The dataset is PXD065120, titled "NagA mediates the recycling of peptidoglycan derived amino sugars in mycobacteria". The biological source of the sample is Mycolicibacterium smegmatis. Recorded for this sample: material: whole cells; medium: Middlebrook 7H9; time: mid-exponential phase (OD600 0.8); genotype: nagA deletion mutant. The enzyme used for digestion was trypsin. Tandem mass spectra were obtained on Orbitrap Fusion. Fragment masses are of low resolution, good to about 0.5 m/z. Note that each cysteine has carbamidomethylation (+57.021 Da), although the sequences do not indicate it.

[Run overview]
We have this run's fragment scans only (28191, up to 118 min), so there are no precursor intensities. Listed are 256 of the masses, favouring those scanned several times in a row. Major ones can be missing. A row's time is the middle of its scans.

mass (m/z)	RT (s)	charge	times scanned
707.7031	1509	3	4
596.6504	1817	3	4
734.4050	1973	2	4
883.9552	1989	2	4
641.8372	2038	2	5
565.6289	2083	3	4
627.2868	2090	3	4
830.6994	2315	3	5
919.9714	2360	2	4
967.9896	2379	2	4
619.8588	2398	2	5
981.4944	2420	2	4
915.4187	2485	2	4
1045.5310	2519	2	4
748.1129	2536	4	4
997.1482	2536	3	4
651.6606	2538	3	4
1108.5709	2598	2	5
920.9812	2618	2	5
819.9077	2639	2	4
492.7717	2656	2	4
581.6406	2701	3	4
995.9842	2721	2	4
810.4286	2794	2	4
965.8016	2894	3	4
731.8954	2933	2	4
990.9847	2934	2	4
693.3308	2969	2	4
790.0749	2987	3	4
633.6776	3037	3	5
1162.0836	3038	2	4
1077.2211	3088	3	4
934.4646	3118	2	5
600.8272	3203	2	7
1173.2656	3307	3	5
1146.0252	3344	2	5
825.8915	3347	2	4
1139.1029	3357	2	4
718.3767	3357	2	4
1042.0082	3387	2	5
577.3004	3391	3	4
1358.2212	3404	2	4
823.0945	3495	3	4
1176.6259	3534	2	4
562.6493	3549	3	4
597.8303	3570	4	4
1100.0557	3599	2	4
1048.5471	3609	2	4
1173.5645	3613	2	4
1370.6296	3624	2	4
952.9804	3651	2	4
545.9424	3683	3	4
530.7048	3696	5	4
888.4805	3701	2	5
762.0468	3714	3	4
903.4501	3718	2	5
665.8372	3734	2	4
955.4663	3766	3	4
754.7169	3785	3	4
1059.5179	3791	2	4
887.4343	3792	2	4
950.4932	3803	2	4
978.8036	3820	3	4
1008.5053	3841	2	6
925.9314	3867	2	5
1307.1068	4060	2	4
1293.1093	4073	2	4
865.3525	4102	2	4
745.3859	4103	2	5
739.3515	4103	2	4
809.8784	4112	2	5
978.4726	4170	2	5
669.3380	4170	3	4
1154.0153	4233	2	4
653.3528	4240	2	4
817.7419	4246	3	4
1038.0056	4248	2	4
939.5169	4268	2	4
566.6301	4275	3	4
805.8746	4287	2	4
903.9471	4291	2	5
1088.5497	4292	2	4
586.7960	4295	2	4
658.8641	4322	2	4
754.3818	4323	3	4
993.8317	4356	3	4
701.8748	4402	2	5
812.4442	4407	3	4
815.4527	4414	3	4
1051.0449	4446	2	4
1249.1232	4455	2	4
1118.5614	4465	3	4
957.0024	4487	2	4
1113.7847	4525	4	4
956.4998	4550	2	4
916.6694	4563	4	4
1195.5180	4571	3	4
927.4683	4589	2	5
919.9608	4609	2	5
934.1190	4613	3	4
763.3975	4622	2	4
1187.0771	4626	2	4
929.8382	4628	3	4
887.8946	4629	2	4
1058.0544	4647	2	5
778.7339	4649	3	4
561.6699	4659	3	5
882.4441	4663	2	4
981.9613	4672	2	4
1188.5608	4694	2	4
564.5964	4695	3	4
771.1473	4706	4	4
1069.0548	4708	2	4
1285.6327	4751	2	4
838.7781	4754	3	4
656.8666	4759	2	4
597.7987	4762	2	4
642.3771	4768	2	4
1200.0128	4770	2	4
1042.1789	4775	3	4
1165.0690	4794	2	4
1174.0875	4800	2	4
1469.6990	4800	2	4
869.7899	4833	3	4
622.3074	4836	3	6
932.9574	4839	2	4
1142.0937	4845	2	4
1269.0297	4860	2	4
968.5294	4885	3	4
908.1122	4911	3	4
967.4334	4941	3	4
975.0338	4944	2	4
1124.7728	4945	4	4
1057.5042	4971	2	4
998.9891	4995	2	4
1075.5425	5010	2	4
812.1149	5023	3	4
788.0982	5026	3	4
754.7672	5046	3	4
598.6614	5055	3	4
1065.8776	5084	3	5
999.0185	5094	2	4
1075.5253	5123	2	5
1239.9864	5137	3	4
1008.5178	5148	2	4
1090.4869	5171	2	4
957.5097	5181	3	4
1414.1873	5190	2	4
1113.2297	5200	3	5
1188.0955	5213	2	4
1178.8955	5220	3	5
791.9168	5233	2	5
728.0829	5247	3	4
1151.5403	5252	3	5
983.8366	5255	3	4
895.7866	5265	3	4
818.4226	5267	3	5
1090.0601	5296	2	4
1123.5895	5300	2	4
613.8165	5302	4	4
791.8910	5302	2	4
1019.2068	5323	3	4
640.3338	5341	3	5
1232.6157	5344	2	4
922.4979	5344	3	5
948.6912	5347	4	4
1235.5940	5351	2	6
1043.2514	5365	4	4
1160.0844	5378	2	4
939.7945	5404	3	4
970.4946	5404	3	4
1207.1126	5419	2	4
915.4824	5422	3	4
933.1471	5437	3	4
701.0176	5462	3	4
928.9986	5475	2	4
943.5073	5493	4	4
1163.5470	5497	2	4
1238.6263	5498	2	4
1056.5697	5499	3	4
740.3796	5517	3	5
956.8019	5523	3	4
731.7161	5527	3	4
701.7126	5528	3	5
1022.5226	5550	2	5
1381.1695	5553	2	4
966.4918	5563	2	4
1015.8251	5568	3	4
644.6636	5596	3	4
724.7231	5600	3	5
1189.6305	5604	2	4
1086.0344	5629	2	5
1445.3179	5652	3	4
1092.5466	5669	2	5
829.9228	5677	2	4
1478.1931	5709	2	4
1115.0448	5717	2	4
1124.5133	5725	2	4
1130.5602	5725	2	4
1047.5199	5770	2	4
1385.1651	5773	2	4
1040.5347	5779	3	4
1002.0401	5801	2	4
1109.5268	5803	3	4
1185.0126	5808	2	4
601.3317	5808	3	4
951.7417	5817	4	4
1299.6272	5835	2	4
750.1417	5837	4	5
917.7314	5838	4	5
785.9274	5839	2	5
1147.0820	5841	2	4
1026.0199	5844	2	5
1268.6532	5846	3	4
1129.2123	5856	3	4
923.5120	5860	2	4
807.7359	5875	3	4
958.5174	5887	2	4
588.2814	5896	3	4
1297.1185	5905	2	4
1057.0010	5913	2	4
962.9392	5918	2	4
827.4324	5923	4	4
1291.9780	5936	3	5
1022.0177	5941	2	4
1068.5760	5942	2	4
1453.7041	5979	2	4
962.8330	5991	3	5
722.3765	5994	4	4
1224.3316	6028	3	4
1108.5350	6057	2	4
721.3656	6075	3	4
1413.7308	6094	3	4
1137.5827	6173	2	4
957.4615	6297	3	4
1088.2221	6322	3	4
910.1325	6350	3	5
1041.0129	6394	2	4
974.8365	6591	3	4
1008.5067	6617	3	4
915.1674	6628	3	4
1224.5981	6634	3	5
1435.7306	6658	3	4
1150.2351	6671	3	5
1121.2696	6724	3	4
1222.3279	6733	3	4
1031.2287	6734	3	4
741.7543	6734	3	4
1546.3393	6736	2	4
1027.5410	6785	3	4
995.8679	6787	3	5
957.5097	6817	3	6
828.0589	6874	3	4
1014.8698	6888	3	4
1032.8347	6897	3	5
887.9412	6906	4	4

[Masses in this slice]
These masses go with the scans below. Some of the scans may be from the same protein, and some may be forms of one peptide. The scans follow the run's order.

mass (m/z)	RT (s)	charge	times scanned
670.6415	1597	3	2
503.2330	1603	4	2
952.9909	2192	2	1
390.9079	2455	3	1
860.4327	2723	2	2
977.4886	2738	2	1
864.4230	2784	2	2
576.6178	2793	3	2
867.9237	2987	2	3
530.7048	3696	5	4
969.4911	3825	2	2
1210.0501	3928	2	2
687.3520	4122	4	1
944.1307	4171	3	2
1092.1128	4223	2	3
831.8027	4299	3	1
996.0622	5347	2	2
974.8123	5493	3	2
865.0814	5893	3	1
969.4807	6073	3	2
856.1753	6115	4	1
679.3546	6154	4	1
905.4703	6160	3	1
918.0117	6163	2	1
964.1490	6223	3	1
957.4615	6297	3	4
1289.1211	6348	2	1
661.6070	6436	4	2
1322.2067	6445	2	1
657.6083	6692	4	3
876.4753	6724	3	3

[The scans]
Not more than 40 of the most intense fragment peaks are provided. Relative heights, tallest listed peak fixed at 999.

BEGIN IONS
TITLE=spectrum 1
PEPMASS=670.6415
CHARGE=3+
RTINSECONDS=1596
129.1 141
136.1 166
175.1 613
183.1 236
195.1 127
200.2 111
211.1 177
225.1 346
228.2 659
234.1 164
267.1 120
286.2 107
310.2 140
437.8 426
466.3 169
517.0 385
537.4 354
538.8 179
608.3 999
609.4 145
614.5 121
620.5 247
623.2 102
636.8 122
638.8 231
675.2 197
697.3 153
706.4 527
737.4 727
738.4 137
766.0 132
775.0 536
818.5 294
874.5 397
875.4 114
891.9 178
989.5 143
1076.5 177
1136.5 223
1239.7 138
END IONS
Peptide: LNFSHGDYSDHEAAYKR - high, 99%
Fragment annotation: 136.1 (immonium Y) | 175.1 (y1) | 200.2 (a2) | 211.1 (b2-NH3) | 228.2 (b2) | 286.2 (y2-NH3) | 437.8 (y7++) | 466.3 (y3) | 517.0 (y13+++) | 537.4 (y4) | 538.8 (y9++) | 608.3 (y5) | 609.4 (y5 isotope) | 620.5 (y10++) | 697.3 (y12-H2O++) | 706.4 (y12++) | 737.4 (y6) | 738.4 (y6 isotope) | 766.0 (y13-H2O++) | 775.0 (y13++) | 818.5 (y14++) | 874.5 (y7) | 875.4 (y7 isotope) | 891.9 (y15++) | 989.5 (y8) | 1076.5 (y9) | 1136.5 (b10) | 1239.7 (y10)

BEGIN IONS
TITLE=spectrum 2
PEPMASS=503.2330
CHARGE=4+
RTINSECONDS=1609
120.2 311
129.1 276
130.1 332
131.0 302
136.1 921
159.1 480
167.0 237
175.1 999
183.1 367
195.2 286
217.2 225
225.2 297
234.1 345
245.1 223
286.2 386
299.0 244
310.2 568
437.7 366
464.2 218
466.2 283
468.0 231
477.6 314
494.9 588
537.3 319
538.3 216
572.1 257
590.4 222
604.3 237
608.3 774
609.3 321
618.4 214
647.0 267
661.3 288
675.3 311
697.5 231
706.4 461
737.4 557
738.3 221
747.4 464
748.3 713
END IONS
The same neutral mass as scan 1, at another charge and at about the same time. Shared peaks include that scan's y1, y3, y4, y5, y6, y7++ and y12++.
Peptide: LNFSHGDYSDHEAAYKR - high, 99%
Fragment annotation: 120.2 (immonium F) | 136.1 (immonium Y) | 175.1 (y1) | 437.7 (y7++) | 466.2 (y3) | 468.0 (b8++) | 537.3 (y4) | 590.4 (y5-H2O) | 608.3 (y5) | 609.3 (y5 isotope) | 697.5 (y12-H2O++) | 706.4 (y12++) | 737.4 (y6) | 738.3 (y6 isotope)

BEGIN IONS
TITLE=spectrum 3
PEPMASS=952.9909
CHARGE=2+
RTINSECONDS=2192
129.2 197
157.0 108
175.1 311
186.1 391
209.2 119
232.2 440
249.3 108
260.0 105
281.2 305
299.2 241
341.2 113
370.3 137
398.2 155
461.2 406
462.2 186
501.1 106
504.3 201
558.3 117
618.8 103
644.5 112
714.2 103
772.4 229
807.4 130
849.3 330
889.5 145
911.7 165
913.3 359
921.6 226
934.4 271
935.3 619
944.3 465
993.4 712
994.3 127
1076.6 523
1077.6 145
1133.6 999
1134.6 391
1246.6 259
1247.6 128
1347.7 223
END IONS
Peptide: GKIVCTLGPATSTDETVR - high, 99%
Fragment annotation: 157.0 (y1-H2O) | 175.1 (y1) | 186.1 (b2) | 281.2 (b3-H2O) | 299.2 (b3) | 370.3 (a4) | 398.2 (b4) | 504.3 (y4) | 558.3 (b5) | 772.4 (b7) | 807.4 (y7) | 944.3 (precursor-H2O++) | 1076.6 (y10) | 1077.6 (y10 isotope) | 1133.6 (y11) | 1134.6 (y11 isotope) | 1246.6 (y12) | 1247.6 (y12 isotope) | 1347.7 (y13)

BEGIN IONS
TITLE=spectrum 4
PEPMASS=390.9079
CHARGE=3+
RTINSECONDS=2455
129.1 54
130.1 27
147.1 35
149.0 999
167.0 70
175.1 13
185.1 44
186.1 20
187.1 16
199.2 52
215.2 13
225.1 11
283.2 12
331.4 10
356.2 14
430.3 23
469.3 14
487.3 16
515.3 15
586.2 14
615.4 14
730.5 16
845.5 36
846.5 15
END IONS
Peptide: LLVDDGKVALK - fairly high, 90%
Fragment annotation: 129.1 (y1-H2O) | 147.1 (y1) | 199.2 (a2) | 430.3 (y4) | 615.4 (y6) | 730.5 (y7) | 845.5 (y8) | 846.5 (y8 isotope)

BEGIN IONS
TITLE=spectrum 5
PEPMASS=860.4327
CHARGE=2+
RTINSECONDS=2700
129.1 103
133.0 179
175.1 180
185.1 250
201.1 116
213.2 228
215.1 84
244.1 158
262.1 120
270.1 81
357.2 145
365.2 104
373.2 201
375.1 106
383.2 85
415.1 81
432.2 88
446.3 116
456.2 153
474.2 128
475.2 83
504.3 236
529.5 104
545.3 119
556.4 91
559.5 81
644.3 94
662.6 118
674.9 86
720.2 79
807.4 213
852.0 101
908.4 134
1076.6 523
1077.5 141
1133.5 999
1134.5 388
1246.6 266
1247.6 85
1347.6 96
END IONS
Compared with scan 3, this peptide measures about 185.12 Da lighter. Shared peaks include that scan's y1, y4, y7, y10, y11, y12 and y13. Shifted by that mass: that scan's b4 to 213.2 (b2 here), b5 to 373.2 (b3 here).
Peptide: IVCTLGPATSTDETVR - high, 99%
Fragment annotation: 175.1 (y1) | 185.1 (a2) | 213.2 (b2) | 357.2 (y3-H2O) | 373.2 (b3) | 375.1 (y3) | 456.2 (b4-H2O) | 474.2 (b4) | 504.3 (y4) | 644.3 (b6) | 720.2 (y6) | 807.4 (y7) | 908.4 (y8) | 1076.6 (y10) | 1077.5 (y10 isotope) | 1133.5 (y11) | 1134.5 (y11 isotope) | 1246.6 (y12) | 1247.6 (y12 isotope) | 1347.6 (y13)

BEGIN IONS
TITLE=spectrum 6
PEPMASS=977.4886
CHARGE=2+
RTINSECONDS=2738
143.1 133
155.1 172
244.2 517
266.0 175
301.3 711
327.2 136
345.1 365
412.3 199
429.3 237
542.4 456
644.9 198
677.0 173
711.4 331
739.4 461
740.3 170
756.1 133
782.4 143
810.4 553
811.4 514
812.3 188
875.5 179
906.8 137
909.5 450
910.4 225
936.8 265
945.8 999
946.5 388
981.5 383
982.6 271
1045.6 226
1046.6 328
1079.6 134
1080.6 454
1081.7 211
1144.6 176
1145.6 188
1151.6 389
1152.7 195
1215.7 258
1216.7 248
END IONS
Peptide: AASDVTGHAVGIM[Oxidation]ADLQGPK - high, 99%
Fragment annotation: 143.1 (b2) | 244.2 (y2) | 301.3 (y3) | 327.2 (b4-H2O) | 345.1 (b4) | 412.3 (y4-NH3) | 429.3 (y4) | 542.4 (y5) | 677.0 (y13++) | 711.4 (a8 or y7-NH3) | 739.4 (b8) | 740.3 (b8 isotope) | 756.1 (y15++) | 782.4 (a9) | 810.4 (b9) | 875.5 (y8) | 906.8 (y18++) | 909.5 (b10) | 910.4 (b10 isotope) | 1045.6 (y10) | 1079.6 (b12) | 1144.6 (y11) | 1215.7 (y12) | 1216.7 (y12 isotope)

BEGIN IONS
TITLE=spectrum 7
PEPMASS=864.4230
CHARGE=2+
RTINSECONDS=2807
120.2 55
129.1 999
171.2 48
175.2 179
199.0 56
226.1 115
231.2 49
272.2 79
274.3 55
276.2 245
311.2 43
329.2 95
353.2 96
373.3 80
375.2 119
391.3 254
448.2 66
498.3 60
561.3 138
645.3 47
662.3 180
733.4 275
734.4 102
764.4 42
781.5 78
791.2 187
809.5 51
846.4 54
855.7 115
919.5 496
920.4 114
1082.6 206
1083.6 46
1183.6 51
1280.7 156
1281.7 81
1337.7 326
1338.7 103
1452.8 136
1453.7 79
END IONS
Peptide: FKDGPTYWATGETVR - high, 99%
Fragment annotation: 175.2 (y1) | 274.3 (y2) | 276.2 (b2) | 373.3 (b3-H2O) | 375.2 (y3) | 391.3 (b3) | 448.2 (b4) | 498.3 (b8++) | 561.3 (y5) | 645.3 (y6-NH3) | 662.3 (y6) | 733.4 (y7) | 734.4 (y7 isotope) | 781.5 (a7) | 791.2 (y14++) | 809.5 (b7) | 855.7 (precursor-H2O++) | 919.5 (y8) | 920.4 (y8 isotope) | 1082.6 (y9) | 1083.6 (y9 isotope) | 1183.6 (y10) | 1280.7 (y11) | 1281.7 (y11 isotope) | 1337.7 (y12) | 1338.7 (y12 isotope) | 1452.8 (y13) | 1453.7 (y13 isotope)

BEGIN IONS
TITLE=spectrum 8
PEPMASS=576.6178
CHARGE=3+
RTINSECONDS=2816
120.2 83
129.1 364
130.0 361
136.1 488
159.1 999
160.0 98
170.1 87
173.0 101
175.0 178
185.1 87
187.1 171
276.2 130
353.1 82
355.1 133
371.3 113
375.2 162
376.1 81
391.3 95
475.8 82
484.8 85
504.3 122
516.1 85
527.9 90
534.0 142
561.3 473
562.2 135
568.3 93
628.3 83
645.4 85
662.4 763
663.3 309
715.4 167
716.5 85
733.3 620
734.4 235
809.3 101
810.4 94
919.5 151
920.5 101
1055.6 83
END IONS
The same neutral mass as scan 7, at another charge and at about the same time. Shared peaks include scan 7's b3, b7, y1, y3, y5, y6, y7 and y8.
Peptide: FKDGPTYWATGETVR - high, 99%
Fragment annotation: 136.1 (immonium Y) | 159.1 (immonium W) | 175.0 (y1) | 276.2 (b2) | 375.2 (y3) | 391.3 (b3) | 504.3 (y4) | 527.9 (y14+++) | 534.0 (b9++) | 561.3 (y5) | 562.2 (y5 isotope) | 628.3 (b6-H2O) | 645.4 (y6-NH3) | 662.4 (y6) | 663.3 (y6 isotope) | 733.3 (y7) | 734.4 (y7 isotope) | 809.3 (b7) | 919.5 (y8) | 920.5 (y8 isotope)

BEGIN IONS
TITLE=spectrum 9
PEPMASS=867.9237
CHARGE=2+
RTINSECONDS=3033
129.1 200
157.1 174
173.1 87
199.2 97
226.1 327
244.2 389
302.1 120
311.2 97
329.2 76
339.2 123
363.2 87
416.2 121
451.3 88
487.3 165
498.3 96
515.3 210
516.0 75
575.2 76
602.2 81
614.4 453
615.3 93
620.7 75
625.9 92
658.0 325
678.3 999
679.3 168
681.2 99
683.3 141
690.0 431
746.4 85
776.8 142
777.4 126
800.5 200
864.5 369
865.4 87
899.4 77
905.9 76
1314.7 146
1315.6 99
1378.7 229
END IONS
Peptide: GVSLPGM[Oxidation]NVSVPAM[Oxidation]SEK - high, 99%
Fragment annotation: 129.1 (a2 or y1-H2O) | 157.1 (b2) | 226.1 (b3-H2O) | 244.2 (b3) | 329.2 (a4) | 339.2 (b4-H2O) | 363.2 (y3) | 678.3 (y6) | 679.3 (y6 isotope) | 690.0 (y13++) | 746.4 (y14++) | 777.4 (y7) | 864.5 (y8) | 865.4 (y8 isotope) | 1378.7 (y13)

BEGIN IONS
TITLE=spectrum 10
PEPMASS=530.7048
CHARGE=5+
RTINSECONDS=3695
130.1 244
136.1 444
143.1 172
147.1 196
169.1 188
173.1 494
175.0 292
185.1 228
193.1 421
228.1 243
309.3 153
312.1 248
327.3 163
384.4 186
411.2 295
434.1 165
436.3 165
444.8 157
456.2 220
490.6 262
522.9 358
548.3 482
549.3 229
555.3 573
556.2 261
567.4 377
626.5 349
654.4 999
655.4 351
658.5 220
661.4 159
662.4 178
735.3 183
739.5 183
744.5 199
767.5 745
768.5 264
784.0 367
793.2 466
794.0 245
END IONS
Peptide: RGELVVIVAGAPPGTVGSTNLIHVHR - high, 99%
Fragment annotation: 175.0 (y1) | 312.1 (y2) | 384.4 (b7++) | 411.2 (y3) | 434.1 (b8++) | 444.8 (y7++) | 456.2 (b4) | 548.3 (y4) | 549.3 (y4 isotope) | 555.3 (b5) | 556.2 (b5 isotope) | 567.4 (y10++) | 654.4 (b6) | 655.4 (b6 isotope) | 661.4 (y5) | 735.3 (y14-H2O++) | 739.5 (a7) | 744.5 (y14++) | 767.5 (b7) | 768.5 (b7 isotope) | 793.2 (y15++)

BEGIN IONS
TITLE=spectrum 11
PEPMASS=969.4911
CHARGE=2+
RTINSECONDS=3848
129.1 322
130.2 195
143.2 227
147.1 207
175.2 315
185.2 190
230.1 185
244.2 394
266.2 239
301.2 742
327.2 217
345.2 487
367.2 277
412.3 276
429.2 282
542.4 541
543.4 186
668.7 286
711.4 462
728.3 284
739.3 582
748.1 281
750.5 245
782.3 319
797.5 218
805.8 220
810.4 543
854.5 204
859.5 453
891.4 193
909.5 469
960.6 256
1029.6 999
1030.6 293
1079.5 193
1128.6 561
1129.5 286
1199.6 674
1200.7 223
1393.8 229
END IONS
Relative to scan 6, this peptide measures about 16.00 Da lighter. Shared peaks include scan 6's b8, b9, b10, b12, y2, y3, y4 and y5. Shifted by that mass, divided by the ion's charge: that scan's y8 to 859.5, y10 to 1029.6, y11 to 1128.6, y12 to 1199.6, y13++ to 668.7.
Peptide: AASDVTGHAVGIMADLQGPK - high, 99%
Fragment annotation: 129.1 (y1-H2O) | 143.2 (b2) | 147.1 (y1) | 230.1 (b3) | 244.2 (y2) | 301.2 (y3) | 327.2 (b4-H2O) | 345.2 (b4) | 412.3 (y4-NH3) | 429.2 (y4) | 542.4 (y5) | 543.4 (y5 isotope) | 668.7 (y13++) | 711.4 (a8 or y7-NH3) | 728.3 (y7) | 739.3 (b8) | 748.1 (y15++) | 797.5 (y16++) | 810.4 (b9) | 859.5 (y8) | 891.4 (b10-H2O) | 909.5 (b10) | 960.6 (precursor-H2O++) | 1029.6 (y10) | 1030.6 (y10 isotope) | 1079.5 (b12) | 1128.6 (y11) | 1129.5 (y11 isotope) | 1199.6 (y12) | 1200.7 (y12 isotope) | 1393.8 (y14)

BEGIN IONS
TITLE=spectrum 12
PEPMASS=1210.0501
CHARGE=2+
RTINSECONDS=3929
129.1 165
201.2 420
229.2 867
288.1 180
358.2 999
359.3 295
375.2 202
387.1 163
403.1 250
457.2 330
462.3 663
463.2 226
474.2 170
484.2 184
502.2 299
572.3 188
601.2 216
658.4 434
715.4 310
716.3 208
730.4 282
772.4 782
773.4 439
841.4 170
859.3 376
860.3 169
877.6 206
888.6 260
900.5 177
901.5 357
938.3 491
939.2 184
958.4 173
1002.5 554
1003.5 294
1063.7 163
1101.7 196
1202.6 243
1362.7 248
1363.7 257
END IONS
Peptide: VEEVDGDDVVCTVTEGGPVSNNK - high, 99%
Fragment annotation: 129.1 (y1-H2O) | 201.2 (a2) | 229.2 (b2) | 358.2 (b3) | 359.3 (b3 isotope) | 375.2 (y3) | 457.2 (b4) | 462.3 (y4) | 463.2 (y4 isotope) | 572.3 (b5) | 601.2 (a6) | 658.4 (y6) | 715.4 (y7) | 772.4 (y8) | 773.4 (y8 isotope) | 841.4 (b8-H2O) | 859.3 (b8) | 860.3 (b8 isotope) | 901.5 (y9) | 958.4 (b9) | 1002.5 (y10) | 1003.5 (y10 isotope) | 1101.7 (y11) | 1202.6 (y12) | 1362.7 (y13) | 1363.7 (y13 isotope)

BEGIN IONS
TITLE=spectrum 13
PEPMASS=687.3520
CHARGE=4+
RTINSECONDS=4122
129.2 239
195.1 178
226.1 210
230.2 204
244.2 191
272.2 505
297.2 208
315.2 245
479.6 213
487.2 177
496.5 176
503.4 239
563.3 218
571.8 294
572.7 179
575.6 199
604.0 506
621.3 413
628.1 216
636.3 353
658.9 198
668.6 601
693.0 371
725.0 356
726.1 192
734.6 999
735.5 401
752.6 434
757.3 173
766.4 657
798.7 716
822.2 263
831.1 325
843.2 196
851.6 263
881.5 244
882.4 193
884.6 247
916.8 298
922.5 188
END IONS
Peptide: ENAKPVIVATQM[Oxidation]LESM[Oxidation]IENSRPTR - fairly high, 90%
Fragment annotation: 226.1 (b2-H2O) | 244.2 (b2) | 297.2 (b3-H2O) | 315.2 (b3) | 575.6 (y14+++) | 604.0 (y10++) | 621.3 (b6-H2O) | 668.6 (y11++) | 725.0 (y12++) | 752.6 (b7) | 798.7 (y13++) | 851.6 (b8) | 922.5 (b9)

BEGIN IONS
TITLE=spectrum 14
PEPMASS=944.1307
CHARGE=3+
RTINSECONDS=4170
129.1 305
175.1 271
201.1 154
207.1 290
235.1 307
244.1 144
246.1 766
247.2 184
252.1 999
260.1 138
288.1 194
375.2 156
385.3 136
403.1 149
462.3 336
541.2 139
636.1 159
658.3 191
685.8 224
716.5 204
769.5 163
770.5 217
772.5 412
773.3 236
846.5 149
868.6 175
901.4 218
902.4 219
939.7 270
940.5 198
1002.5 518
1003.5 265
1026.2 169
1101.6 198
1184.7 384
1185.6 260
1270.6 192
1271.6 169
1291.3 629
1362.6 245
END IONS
Compared with scan 12, this peptide measures about 411.28 Da heavier. Recurring here: scan 12's y3, y4, y6, y8, y9, y10, y11 and y13. Shifted by that mass: scan 12's b3 to 769.5 (b7 here), b4 to 868.6 (b8 here), b8 to 1270.6 (b12 here).
Peptide: VALKVEEVDGDDVVCTVTEGGPVSNNK - high, 99%
Fragment annotation: 129.1 (y1-H2O) | 244.1 (y2-NH3) | 375.2 (y3) | 385.3 (b7++) | 462.3 (y4) | 636.1 (b12++) | 658.3 (y6) | 685.8 (b13++) | 769.5 (b7) | 772.5 (y8) | 773.3 (y8 isotope) | 868.6 (b8) | 901.4 (y9) | 1002.5 (y10) | 1003.5 (y10 isotope) | 1101.6 (y11) | 1270.6 (b12) | 1271.6 (b12 isotope) | 1362.6 (y13)

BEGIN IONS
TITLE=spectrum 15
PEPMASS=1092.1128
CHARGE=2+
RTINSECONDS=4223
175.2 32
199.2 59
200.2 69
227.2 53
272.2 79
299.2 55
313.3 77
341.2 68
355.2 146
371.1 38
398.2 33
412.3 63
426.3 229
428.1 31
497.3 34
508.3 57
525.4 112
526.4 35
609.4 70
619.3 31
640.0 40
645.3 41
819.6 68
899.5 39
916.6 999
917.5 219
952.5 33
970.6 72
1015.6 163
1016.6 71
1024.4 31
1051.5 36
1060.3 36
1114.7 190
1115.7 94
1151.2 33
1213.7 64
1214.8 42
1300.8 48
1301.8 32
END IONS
Peptide: IIQAVEDNSVVVPPLTHVPR - high, 99%
Fragment annotation: 175.2 (y1) | 199.2 (a2) | 227.2 (b2) | 272.2 (y2) | 355.2 (b3) | 398.2 (a4) | 426.3 (b4) | 497.3 (a5) | 525.4 (b5) | 526.4 (b5 isotope) | 609.4 (y5) | 819.6 (y7) | 899.5 (y8-NH3) | 916.6 (y8) | 917.5 (y8 isotope) | 952.5 (b9-H2O) | 970.6 (b9) | 1015.6 (y9) | 1016.6 (y9 isotope) | 1051.5 (b10-H2O) | 1114.7 (y10) | 1115.7 (y10 isotope) | 1213.7 (y11) | 1214.8 (y11 isotope) | 1300.8 (y12) | 1301.8 (y12 isotope)

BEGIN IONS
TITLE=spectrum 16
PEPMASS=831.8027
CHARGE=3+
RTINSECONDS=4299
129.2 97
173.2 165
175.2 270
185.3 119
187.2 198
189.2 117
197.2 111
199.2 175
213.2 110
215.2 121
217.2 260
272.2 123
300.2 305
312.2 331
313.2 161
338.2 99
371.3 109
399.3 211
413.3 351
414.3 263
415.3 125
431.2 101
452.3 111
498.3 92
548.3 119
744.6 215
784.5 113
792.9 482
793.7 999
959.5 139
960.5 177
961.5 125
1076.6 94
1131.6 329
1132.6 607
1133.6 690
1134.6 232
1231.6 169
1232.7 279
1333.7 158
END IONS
Against scan 10, this peptide measures about 156.10 Da lighter. Recurring here: that scan's y1, y2, y4, y14++ and y15++. Shifted by that mass: that scan's b4 to 300.2 (b3 here), b5 to 399.3 (b4 here), b6 to 498.3 (b5 here).
Peptide: GELVVIVAGAPPGTVGSTNLIHVHR - high, 99%
Fragment annotation: 175.2 (y1) | 187.2 (b2) | 272.2 (a3) | 300.2 (b3) | 312.2 (y2) | 371.3 (a4) | 399.3 (b4) | 498.3 (b5) | 548.3 (y4) | 744.6 (y14++) | 792.9 (y15++) | 1076.6 (y9) | 1133.6 (y10) | 1134.6 (y10 isotope) | 1232.7 (y11) | 1333.7 (y12)

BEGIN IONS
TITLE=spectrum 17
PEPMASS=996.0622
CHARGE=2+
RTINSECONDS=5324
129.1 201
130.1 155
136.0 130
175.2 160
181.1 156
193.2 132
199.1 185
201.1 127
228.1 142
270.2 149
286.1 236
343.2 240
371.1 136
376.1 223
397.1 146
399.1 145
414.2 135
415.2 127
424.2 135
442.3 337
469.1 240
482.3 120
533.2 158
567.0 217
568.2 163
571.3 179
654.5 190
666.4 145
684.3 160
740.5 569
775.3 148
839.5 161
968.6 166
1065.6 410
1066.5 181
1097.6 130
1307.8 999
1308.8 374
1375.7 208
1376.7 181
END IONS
Peptide: GDLGVELPLEEVPLVQKR - high, 99%
Fragment annotation: 175.2 (y1) | 286.1 (b3) | 343.2 (b4) | 414.2 (a5 or y3-NH3) | 424.2 (b5-H2O) | 442.3 (b5) | 571.3 (b6) | 654.5 (y11++) | 666.4 (b7-H2O) | 684.3 (b7) | 740.5 (y6) | 839.5 (y7) | 968.6 (y8) | 1097.6 (y9) | 1307.8 (y11) | 1308.8 (y11 isotope)

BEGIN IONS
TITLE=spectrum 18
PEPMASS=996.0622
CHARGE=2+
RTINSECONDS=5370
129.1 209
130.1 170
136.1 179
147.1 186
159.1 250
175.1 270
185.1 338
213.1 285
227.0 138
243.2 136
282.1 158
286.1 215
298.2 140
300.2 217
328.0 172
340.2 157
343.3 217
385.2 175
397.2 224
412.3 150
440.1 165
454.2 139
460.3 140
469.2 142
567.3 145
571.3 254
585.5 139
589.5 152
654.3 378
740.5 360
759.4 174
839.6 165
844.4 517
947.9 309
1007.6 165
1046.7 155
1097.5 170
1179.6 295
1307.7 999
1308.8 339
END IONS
The same precursor as scan 17. Shared peaks include that scan's b4, b6, y1, y6, y7, y9, y11 and y11++.
Peptide: GDLGVELPLEEVPLVQKR - fairly high, 90%
Fragment annotation: 175.1 (y1) | 286.1 (b3) | 343.3 (b4) | 571.3 (b6) | 654.3 (y11++) | 740.5 (y6) | 839.6 (y7) | 844.4 (y15-H2O++) | 1097.5 (y9) | 1307.7 (y11) | 1308.8 (y11 isotope)

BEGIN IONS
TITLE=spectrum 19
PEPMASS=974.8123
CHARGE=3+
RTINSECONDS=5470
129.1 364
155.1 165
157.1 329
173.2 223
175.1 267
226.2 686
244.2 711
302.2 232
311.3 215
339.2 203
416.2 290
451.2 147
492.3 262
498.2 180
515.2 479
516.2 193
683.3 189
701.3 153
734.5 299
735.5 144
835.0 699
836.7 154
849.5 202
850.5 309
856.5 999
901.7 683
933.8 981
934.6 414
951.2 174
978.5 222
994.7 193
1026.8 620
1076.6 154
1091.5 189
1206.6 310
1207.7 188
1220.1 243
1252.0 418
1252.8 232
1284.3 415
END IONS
Peptide: GVSLPGM[Oxidation]NVSVPAM[Oxidation]SEKDIEDLEFAVR - high, 99%
Fragment annotation: 129.1 (a2) | 157.1 (b2) | 173.2 (y3++) | 175.1 (y1) | 226.2 (b3-H2O) | 244.2 (b3) | 311.3 (y5++) | 339.2 (b4-H2O) | 492.3 (y4) | 734.5 (y6) | 735.5 (y6 isotope) | 849.5 (y7) | 856.5 (y23+++) | 933.8 (y16++) | 978.5 (y8) | 1026.8 (y18++) | 1091.5 (y9) | 1206.6 (y10) | 1207.7 (y10 isotope)

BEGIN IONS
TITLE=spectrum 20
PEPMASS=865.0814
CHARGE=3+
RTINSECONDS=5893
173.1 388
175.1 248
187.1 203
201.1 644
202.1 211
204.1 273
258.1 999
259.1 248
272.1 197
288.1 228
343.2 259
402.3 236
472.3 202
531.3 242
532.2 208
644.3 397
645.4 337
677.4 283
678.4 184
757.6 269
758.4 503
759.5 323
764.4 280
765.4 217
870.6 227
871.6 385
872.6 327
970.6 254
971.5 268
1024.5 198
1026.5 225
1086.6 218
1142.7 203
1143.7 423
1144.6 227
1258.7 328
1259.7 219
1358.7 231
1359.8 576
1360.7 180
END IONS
Peptide: AEASDVANAVLDGADAVM[Oxidation]LSGETSVGK - fairly high, 90%
Fragment annotation: 173.1 (a2) | 187.1 (y2-NH3) | 201.1 (b2) | 204.1 (y2) | 272.1 (b3) | 644.3 (b7) | 677.4 (y7) | 758.4 (b8) | 759.5 (b8 isotope) | 764.4 (y8) | 1024.5 (y10)

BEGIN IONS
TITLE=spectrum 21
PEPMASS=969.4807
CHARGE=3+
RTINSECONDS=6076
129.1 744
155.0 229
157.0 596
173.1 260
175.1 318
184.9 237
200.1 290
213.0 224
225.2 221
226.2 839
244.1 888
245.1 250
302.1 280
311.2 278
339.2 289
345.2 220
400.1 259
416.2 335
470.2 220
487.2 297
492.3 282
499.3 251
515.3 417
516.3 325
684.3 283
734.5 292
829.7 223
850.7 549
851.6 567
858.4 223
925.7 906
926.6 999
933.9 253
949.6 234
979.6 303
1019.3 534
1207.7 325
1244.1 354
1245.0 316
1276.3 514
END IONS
Against scan 19, this peptide measures about 15.99 Da lighter. Recurring here: that scan's b2, b3, y1, y3++, y4, y5++ and y6. Moved by the same mass, divided by the ion's charge: scan 19's y16++ to 925.7.
Peptide: GVSLPGM[Oxidation]NVSVPAMSEKDIEDLEFAVR - medium, 65% / GVSLPGMNVSVPAM[Oxidation]SEKDIEDLEFAVR - very low, 25%
The fragments leave the site open.
Fragment annotation (first sequence): 129.1 (a2) | 157.0 (b2) | 173.1 (y3++) | 175.1 (y1) | 226.2 (b3-H2O) | 244.1 (b3) | 311.2 (y5++) | 339.2 (b4-H2O) | 345.2 (y3) | 492.3 (y4) | 734.5 (y6) | 850.7 (b17++ or y23+++) | 925.7 (y16++)

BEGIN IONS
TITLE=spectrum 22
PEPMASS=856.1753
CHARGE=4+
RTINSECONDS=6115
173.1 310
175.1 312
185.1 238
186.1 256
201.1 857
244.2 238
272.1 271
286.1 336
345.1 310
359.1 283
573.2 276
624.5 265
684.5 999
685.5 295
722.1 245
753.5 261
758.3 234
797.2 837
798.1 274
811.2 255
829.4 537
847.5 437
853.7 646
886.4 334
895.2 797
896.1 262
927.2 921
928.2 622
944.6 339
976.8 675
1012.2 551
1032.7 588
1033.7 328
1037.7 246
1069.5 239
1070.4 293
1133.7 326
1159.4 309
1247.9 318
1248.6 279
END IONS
Compared with scan 20, this peptide measures about 828.45 Da heavier. The peaks in common include scan 20's b2, b3 and b8. Moved by the same mass: scan 20's y2 to 1032.7 (y9 here).
Peptide: AEASDVANAVLDGADAVM[Oxidation]LSGETSVGKYPLEAVR - high, 99%
Fragment annotation: 173.1 (a2) | 175.1 (y1) | 201.1 (b2) | 244.2 (a3) | 272.1 (b3) | 345.1 (y3) | 359.1 (b4) | 573.2 (b6) | 684.5 (y6) | 685.5 (y6 isotope) | 753.5 (y14++) | 758.3 (b8) | 797.2 (y15++) | 829.4 (b9) | 847.5 (y7) | 853.7 (y16++) | 927.2 (y17++) | 976.8 (y18++) | 1012.2 (y19++) | 1032.7 (y9) | 1033.7 (y9 isotope) | 1069.5 (y20++) | 1133.7 (y22++) | 1247.9 (y24++)

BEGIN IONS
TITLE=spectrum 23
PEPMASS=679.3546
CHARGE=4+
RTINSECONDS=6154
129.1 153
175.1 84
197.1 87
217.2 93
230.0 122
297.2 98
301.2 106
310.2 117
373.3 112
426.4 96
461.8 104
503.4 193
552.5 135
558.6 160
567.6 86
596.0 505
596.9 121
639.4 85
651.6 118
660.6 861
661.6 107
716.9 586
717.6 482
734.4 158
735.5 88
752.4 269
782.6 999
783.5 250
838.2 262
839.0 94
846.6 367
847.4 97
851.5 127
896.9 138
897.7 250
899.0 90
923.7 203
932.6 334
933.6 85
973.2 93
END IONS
Compared with scan 13, this peptide measures about 31.99 Da lighter. Recurring here: that scan's b7 and b8. Shifted by that mass, divided by the ion's charge: that scan's y13++ to 782.6.
Peptide: ENAKPVIVATQMLESMIENSRPTR - high, 99%
Fragment annotation: 175.1 (y1) | 297.2 (b3-H2O) | 373.3 (y3) | 426.4 (b8++) | 461.8 (b9++) | 552.5 (y9++) | 596.0 (y10++) | 639.4 (b6) | 660.6 (y11++) | 716.9 (y12++) | 734.4 (b7-H2O) | 735.5 (b7-H2O isotope) | 752.4 (b7) | 782.6 (y13++) | 846.6 (y14++) | 851.5 (b8) | 896.9 (y15++) | 932.6 (y16++) | 973.2 (y17-H2O++)

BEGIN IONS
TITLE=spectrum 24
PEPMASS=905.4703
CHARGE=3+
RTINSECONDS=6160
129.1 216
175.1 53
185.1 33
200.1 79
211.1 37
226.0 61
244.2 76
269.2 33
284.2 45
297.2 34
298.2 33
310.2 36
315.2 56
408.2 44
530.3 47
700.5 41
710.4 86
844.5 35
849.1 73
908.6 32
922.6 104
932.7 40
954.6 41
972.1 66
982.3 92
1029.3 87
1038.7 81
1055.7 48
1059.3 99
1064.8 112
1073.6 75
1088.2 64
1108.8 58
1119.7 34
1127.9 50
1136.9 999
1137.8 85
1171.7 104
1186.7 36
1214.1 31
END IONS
Relative to scan 13, this peptide measures about 31.99 Da lighter. Recurring here: scan 13's b2, b3 and b9.
Peptide: ENAKPVIVATQMLESMIENSRPTR - fairly high, 90%
Fragment annotation: 175.1 (y1) | 244.2 (b2) | 297.2 (b3-H2O) | 315.2 (b3) | 922.6 (b9) | 932.7 (y16++) | 954.6 (y8-H2O) | 982.3 (y17++) | 1038.7 (y18++) | 1088.2 (y19++) | 1136.9 (y20++) | 1171.7 (b21++)

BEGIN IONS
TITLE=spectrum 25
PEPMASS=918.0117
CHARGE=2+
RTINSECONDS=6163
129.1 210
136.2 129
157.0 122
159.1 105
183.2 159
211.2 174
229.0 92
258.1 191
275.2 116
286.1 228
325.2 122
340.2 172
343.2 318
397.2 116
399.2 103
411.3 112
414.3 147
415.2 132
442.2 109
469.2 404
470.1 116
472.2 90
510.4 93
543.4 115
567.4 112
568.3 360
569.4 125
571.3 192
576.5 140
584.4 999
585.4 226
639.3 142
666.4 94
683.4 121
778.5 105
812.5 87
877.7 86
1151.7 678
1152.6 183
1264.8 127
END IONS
Compared with scan 17, the neutral mass is about 156.10 Da lighter. Recurring here: scan 17's b3, b4, b5 and b6. Shifted by that mass, divided by the ion's charge: scan 17's y6 to 584.4 (y5 here), y7 to 683.4 (y6 here), y8 to 812.5 (y7 here), y11 to 1151.7 (y10 here), y11++ to 576.5 (y10++ here).
Peptide: GDLGVELPLEEVPLVQK - high, 99%
Fragment annotation: 129.1 (y1-H2O) | 258.1 (a3 or y2-NH3) | 275.2 (y2) | 286.1 (b3) | 325.2 (b4-H2O) | 343.2 (b4) | 414.3 (a5) | 442.2 (b5) | 567.4 (y5-NH3 or y10-H2O++) | 571.3 (b6) | 576.5 (y10++) | 584.4 (y5) | 585.4 (y5 isotope) | 666.4 (b7-H2O) | 683.4 (y6) | 812.5 (y7) | 1151.7 (y10) | 1152.6 (b11) | 1264.8 (y11)

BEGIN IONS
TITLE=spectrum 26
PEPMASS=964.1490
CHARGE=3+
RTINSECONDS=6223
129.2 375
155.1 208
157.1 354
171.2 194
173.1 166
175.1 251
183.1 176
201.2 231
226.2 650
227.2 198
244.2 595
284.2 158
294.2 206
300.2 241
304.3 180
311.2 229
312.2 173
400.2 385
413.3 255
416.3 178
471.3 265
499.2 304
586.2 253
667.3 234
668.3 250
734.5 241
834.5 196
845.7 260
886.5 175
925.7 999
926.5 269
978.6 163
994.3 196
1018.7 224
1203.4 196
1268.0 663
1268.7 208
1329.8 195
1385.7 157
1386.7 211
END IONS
Compared with scan 19, this peptide measures about 31.99 Da lighter. The peaks in common include scan 19's b2, b3, y1, y3++, y5++, y6 and y8. Shifted by that mass, divided by the ion's charge: scan 19's y23+++ to 845.7.
Peptide: GVSLPGMNVSVPAMSEKDIEDLEFAVR - fairly high, 90%
Fragment annotation: 129.2 (a2) | 157.1 (b2) | 173.1 (y3++) | 175.1 (y1) | 226.2 (b3-H2O) | 244.2 (b3) | 311.2 (y5++) | 734.5 (y6) | 845.7 (y23+++) | 925.7 (y16++) | 978.6 (y8) | 1018.7 (y18++) | 1268.0 (y23++)

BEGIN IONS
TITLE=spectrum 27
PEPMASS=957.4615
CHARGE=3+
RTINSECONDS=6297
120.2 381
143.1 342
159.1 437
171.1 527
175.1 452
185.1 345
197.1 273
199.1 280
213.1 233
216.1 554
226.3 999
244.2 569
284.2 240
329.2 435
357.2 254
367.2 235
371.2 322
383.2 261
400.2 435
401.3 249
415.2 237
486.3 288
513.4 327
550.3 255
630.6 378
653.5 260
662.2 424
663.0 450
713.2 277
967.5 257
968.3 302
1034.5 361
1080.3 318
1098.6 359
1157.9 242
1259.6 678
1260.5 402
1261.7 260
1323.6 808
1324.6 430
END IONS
Peptide: SQLALTWGTETFIVPQMSNTDDM[Oxidation]IR - fairly high, 90%
Fragment annotation: 120.2 (immonium F) | 159.1 (immonium W) | 175.1 (y1) | 199.1 (b2-NH3) | 216.1 (b2) | 329.2 (b3) | 383.2 (b4-NH3) | 400.2 (b4) | 513.4 (b5) | 550.3 (y4) | 662.2 (y11++) | 967.5 (y8) | 1098.6 (y9) | 1323.6 (y11) | 1324.6 (y11 isotope)

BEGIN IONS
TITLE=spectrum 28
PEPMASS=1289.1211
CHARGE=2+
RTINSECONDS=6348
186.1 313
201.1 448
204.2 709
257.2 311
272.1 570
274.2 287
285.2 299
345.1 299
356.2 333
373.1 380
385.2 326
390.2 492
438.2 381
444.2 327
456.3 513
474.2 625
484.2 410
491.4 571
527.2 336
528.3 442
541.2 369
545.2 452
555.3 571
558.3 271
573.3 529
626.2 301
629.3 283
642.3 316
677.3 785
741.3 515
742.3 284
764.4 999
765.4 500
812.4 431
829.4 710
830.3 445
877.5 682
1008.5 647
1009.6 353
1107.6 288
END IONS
Relative to scan 20, this peptide measures about 15.99 Da lighter. Shared peaks include scan 20's b2, b3, y2, y7 and y8. Shifted by that mass: that scan's y10 to 1008.5.
Peptide: AEASDVANAVLDGADAVMLSGETSVGK - high, 99%
Fragment annotation: 186.1 (y2-H2O) | 201.1 (b2) | 204.2 (y2) | 272.1 (b3) | 285.2 (y3-H2O) | 390.2 (y4) | 456.3 (b5-H2O) | 474.2 (b5) | 491.4 (y5) | 555.3 (b6-H2O) | 573.3 (b6) | 626.2 (b7-H2O) | 677.3 (y7) | 741.3 (b8-NH3) | 742.3 (b8-NH3 isotope) | 764.4 (y8) | 765.4 (y8 isotope) | 812.4 (b9-NH3) | 829.4 (b9) | 830.3 (b9 isotope) | 877.5 (y9) | 1008.5 (y10) | 1009.6 (y10 isotope) | 1107.6 (y11)

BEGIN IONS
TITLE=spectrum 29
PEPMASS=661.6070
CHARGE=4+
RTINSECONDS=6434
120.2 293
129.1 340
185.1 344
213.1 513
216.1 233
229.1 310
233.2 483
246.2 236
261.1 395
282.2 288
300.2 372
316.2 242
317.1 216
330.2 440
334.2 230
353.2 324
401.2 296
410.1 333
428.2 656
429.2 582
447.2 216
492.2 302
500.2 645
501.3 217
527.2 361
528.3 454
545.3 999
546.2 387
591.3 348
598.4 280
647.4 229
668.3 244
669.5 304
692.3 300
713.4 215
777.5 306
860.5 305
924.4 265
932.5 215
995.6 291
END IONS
Peptide: LEKPEAIENLEAVVLAFDAVM[Oxidation]VAR - fairly high, 90%
Fragment annotation: 120.2 (immonium F) | 246.2 (y2) | 353.2 (b3-H2O) | 492.2 (y4) | 591.3 (y5) | 668.3 (b6) | 669.5 (b12++) | 777.5 (y7) | 860.5 (b16++) | 924.4 (y8) | 995.6 (y9)

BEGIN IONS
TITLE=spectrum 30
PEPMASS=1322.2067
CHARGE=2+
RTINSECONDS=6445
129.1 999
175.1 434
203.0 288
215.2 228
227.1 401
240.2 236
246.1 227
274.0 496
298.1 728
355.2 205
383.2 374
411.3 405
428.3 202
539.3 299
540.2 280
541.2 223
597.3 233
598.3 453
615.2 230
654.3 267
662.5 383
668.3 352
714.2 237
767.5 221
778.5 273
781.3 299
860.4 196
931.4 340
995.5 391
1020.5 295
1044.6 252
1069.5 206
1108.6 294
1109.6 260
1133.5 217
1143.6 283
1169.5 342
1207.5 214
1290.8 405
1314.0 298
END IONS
Same neutral mass as scan 29, in a different charge state and at about the same time. Shared peaks include that scan's b6, b16++, y2 and y9.
Peptide: LEKPEAIENLEAVVLAFDAVM[Oxidation]VAR - fairly high, 90%
Fragment annotation: 175.1 (y1) | 215.2 (a2) | 246.1 (y2) | 597.3 (b5) | 662.5 (y6) | 668.3 (b6) | 781.3 (b7) | 860.4 (b16++) | 995.5 (y9) | 1108.6 (y10) | 1207.5 (y11)

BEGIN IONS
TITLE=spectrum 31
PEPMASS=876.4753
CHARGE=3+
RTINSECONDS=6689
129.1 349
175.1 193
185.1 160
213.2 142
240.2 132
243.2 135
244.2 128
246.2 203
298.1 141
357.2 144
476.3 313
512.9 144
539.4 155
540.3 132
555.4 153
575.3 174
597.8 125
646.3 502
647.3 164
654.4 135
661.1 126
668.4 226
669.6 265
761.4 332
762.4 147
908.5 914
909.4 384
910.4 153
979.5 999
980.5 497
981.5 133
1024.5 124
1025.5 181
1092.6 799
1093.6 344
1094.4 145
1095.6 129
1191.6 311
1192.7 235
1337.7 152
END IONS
Relative to scan 30, the neutral mass is about 15.99 Da lighter. Recurring here: scan 30's b6, y1 and y2. Moved by the same mass: that scan's y6 to 646.3, y9 to 979.5, y10 to 1092.6, y11 to 1191.6.
Peptide: LEKPEAIENLEAVVLAFDAVMVAR - high, 99%
Fragment annotation: 175.1 (y1) | 243.2 (b2) | 246.2 (y2) | 476.3 (y4) | 512.9 (b9++) | 575.3 (y5) | 646.3 (y6) | 647.3 (y6 isotope) | 668.4 (b6) | 669.6 (b12++) | 761.4 (y7) | 762.4 (y7 isotope) | 908.5 (y8) | 909.4 (y8 isotope) | 979.5 (y9) | 980.5 (y9 isotope) | 1024.5 (b9) | 1092.6 (y10) | 1093.6 (y10 isotope) | 1191.6 (y11) | 1192.7 (y11 isotope) | 1337.7 (b12)

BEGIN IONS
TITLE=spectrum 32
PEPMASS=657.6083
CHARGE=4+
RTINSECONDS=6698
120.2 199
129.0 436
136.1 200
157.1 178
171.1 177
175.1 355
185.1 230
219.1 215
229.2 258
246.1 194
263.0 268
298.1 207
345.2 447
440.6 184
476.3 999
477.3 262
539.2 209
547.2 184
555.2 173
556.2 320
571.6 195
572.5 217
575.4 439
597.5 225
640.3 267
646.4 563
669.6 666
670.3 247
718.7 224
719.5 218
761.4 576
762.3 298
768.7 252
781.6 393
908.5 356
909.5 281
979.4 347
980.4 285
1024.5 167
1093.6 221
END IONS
Same neutral mass as scan 31, in a different charge state and at about the same time. Shared peaks include scan 31's y1, y2, y4, y5, y6, y7, y8 and y9.
Peptide: LEKPEAIENLEAVVLAFDAVMVAR - high, 99%
Fragment annotation: 120.2 (immonium F) | 157.1 (y1-H2O) | 175.1 (y1) | 229.2 (y2-NH3) | 246.1 (y2) | 345.2 (y3) | 476.3 (y4) | 477.3 (y4 isotope) | 575.4 (y5) | 597.5 (b5) | 646.4 (y6) | 669.6 (b12++) | 718.7 (b13++) | 761.4 (y7) | 762.3 (y7 isotope) | 768.7 (b14++) | 781.6 (b7) | 908.5 (y8) | 979.4 (y9) | 1024.5 (b9)

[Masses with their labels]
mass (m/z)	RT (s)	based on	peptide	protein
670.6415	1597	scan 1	LNFSHGDYSDHEAAYKR	pyk
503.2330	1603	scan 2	LNFSHGDYSDHEAAYKR	pyk
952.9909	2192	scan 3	GKIVCTLGPATSTDETVR	pyk
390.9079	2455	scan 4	LLVDDGKVALK	pyk
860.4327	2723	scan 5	IVCTLGPATSTDETVR	pyk
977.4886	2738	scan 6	AASDVTGHAVGIM[Oxidation]ADLQGPK	pyk
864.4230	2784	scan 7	FKDGPTYWATGETVR	pyk
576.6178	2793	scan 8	FKDGPTYWATGETVR	pyk
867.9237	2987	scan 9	GVSLPGM[Oxidation]NVSVPAM[Oxidation]SEK	pyk
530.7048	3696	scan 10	RGELVVIVAGAPPGTVGSTNLIHVHR	pyk
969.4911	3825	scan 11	AASDVTGHAVGIMADLQGPK	pyk
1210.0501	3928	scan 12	VEEVDGDDVVCTVTEGGPVSNNK	pyk
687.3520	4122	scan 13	ENAKPVIVATQM[Oxidation]LESM[Oxidation]IENSRPTR	pyk
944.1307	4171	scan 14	VALKVEEVDGDDVVCTVTEGGPVSNNK	pyk
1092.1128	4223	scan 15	IIQAVEDNSVVVPPLTHVPR	pyk
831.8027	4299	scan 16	GELVVIVAGAPPGTVGSTNLIHVHR	pyk
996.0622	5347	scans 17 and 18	GDLGVELPLEEVPLVQKR	pyk
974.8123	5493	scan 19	GVSLPGM[Oxidation]NVSVPAM[Oxidation]SEKDIEDLEFAVR	pyk
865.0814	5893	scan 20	AEASDVANAVLDGADAVM[Oxidation]LSGETSVGK	pyk
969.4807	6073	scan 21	GVSLPGM[Oxidation]NVSVPAMSEKDIEDLEFAVR (site uncertain)	pyk
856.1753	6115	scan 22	AEASDVANAVLDGADAVM[Oxidation]LSGETSVGKYPLEAVR	pyk
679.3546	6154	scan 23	ENAKPVIVATQMLESMIENSRPTR	pyk
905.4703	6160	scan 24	ENAKPVIVATQMLESMIENSRPTR	pyk
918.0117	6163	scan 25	GDLGVELPLEEVPLVQK	pyk
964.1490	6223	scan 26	GVSLPGMNVSVPAMSEKDIEDLEFAVR	pyk
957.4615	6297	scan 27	SQLALTWGTETFIVPQMSNTDDM[Oxidation]IR	pyk
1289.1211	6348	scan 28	AEASDVANAVLDGADAVMLSGETSVGK	pyk
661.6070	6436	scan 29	LEKPEAIENLEAVVLAFDAVM[Oxidation]VAR	pyk
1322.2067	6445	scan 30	LEKPEAIENLEAVVLAFDAVM[Oxidation]VAR	pyk
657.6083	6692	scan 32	LEKPEAIENLEAVVLAFDAVMVAR	pyk
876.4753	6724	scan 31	LEKPEAIENLEAVVLAFDAVMVAR	pyk

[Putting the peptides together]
- Scans 1, 2, 3, 4, 5, 6, 7, 8, 9, 10, 11, 12, 13, 14, 15, 16, 17, 18, 19, 20, 21, 22, 23, 24, 25, 26, 27, 28, 29, 30, 31 and 32: 20 peptides of Pyruvate kinase (pyk, I7GAS3). These scans cover residues 5-22, 34-50, 53-72, 78-92, 122-182, 219-260, 267-324, 329-348, 403-427 and 441-466 of its 472 residues.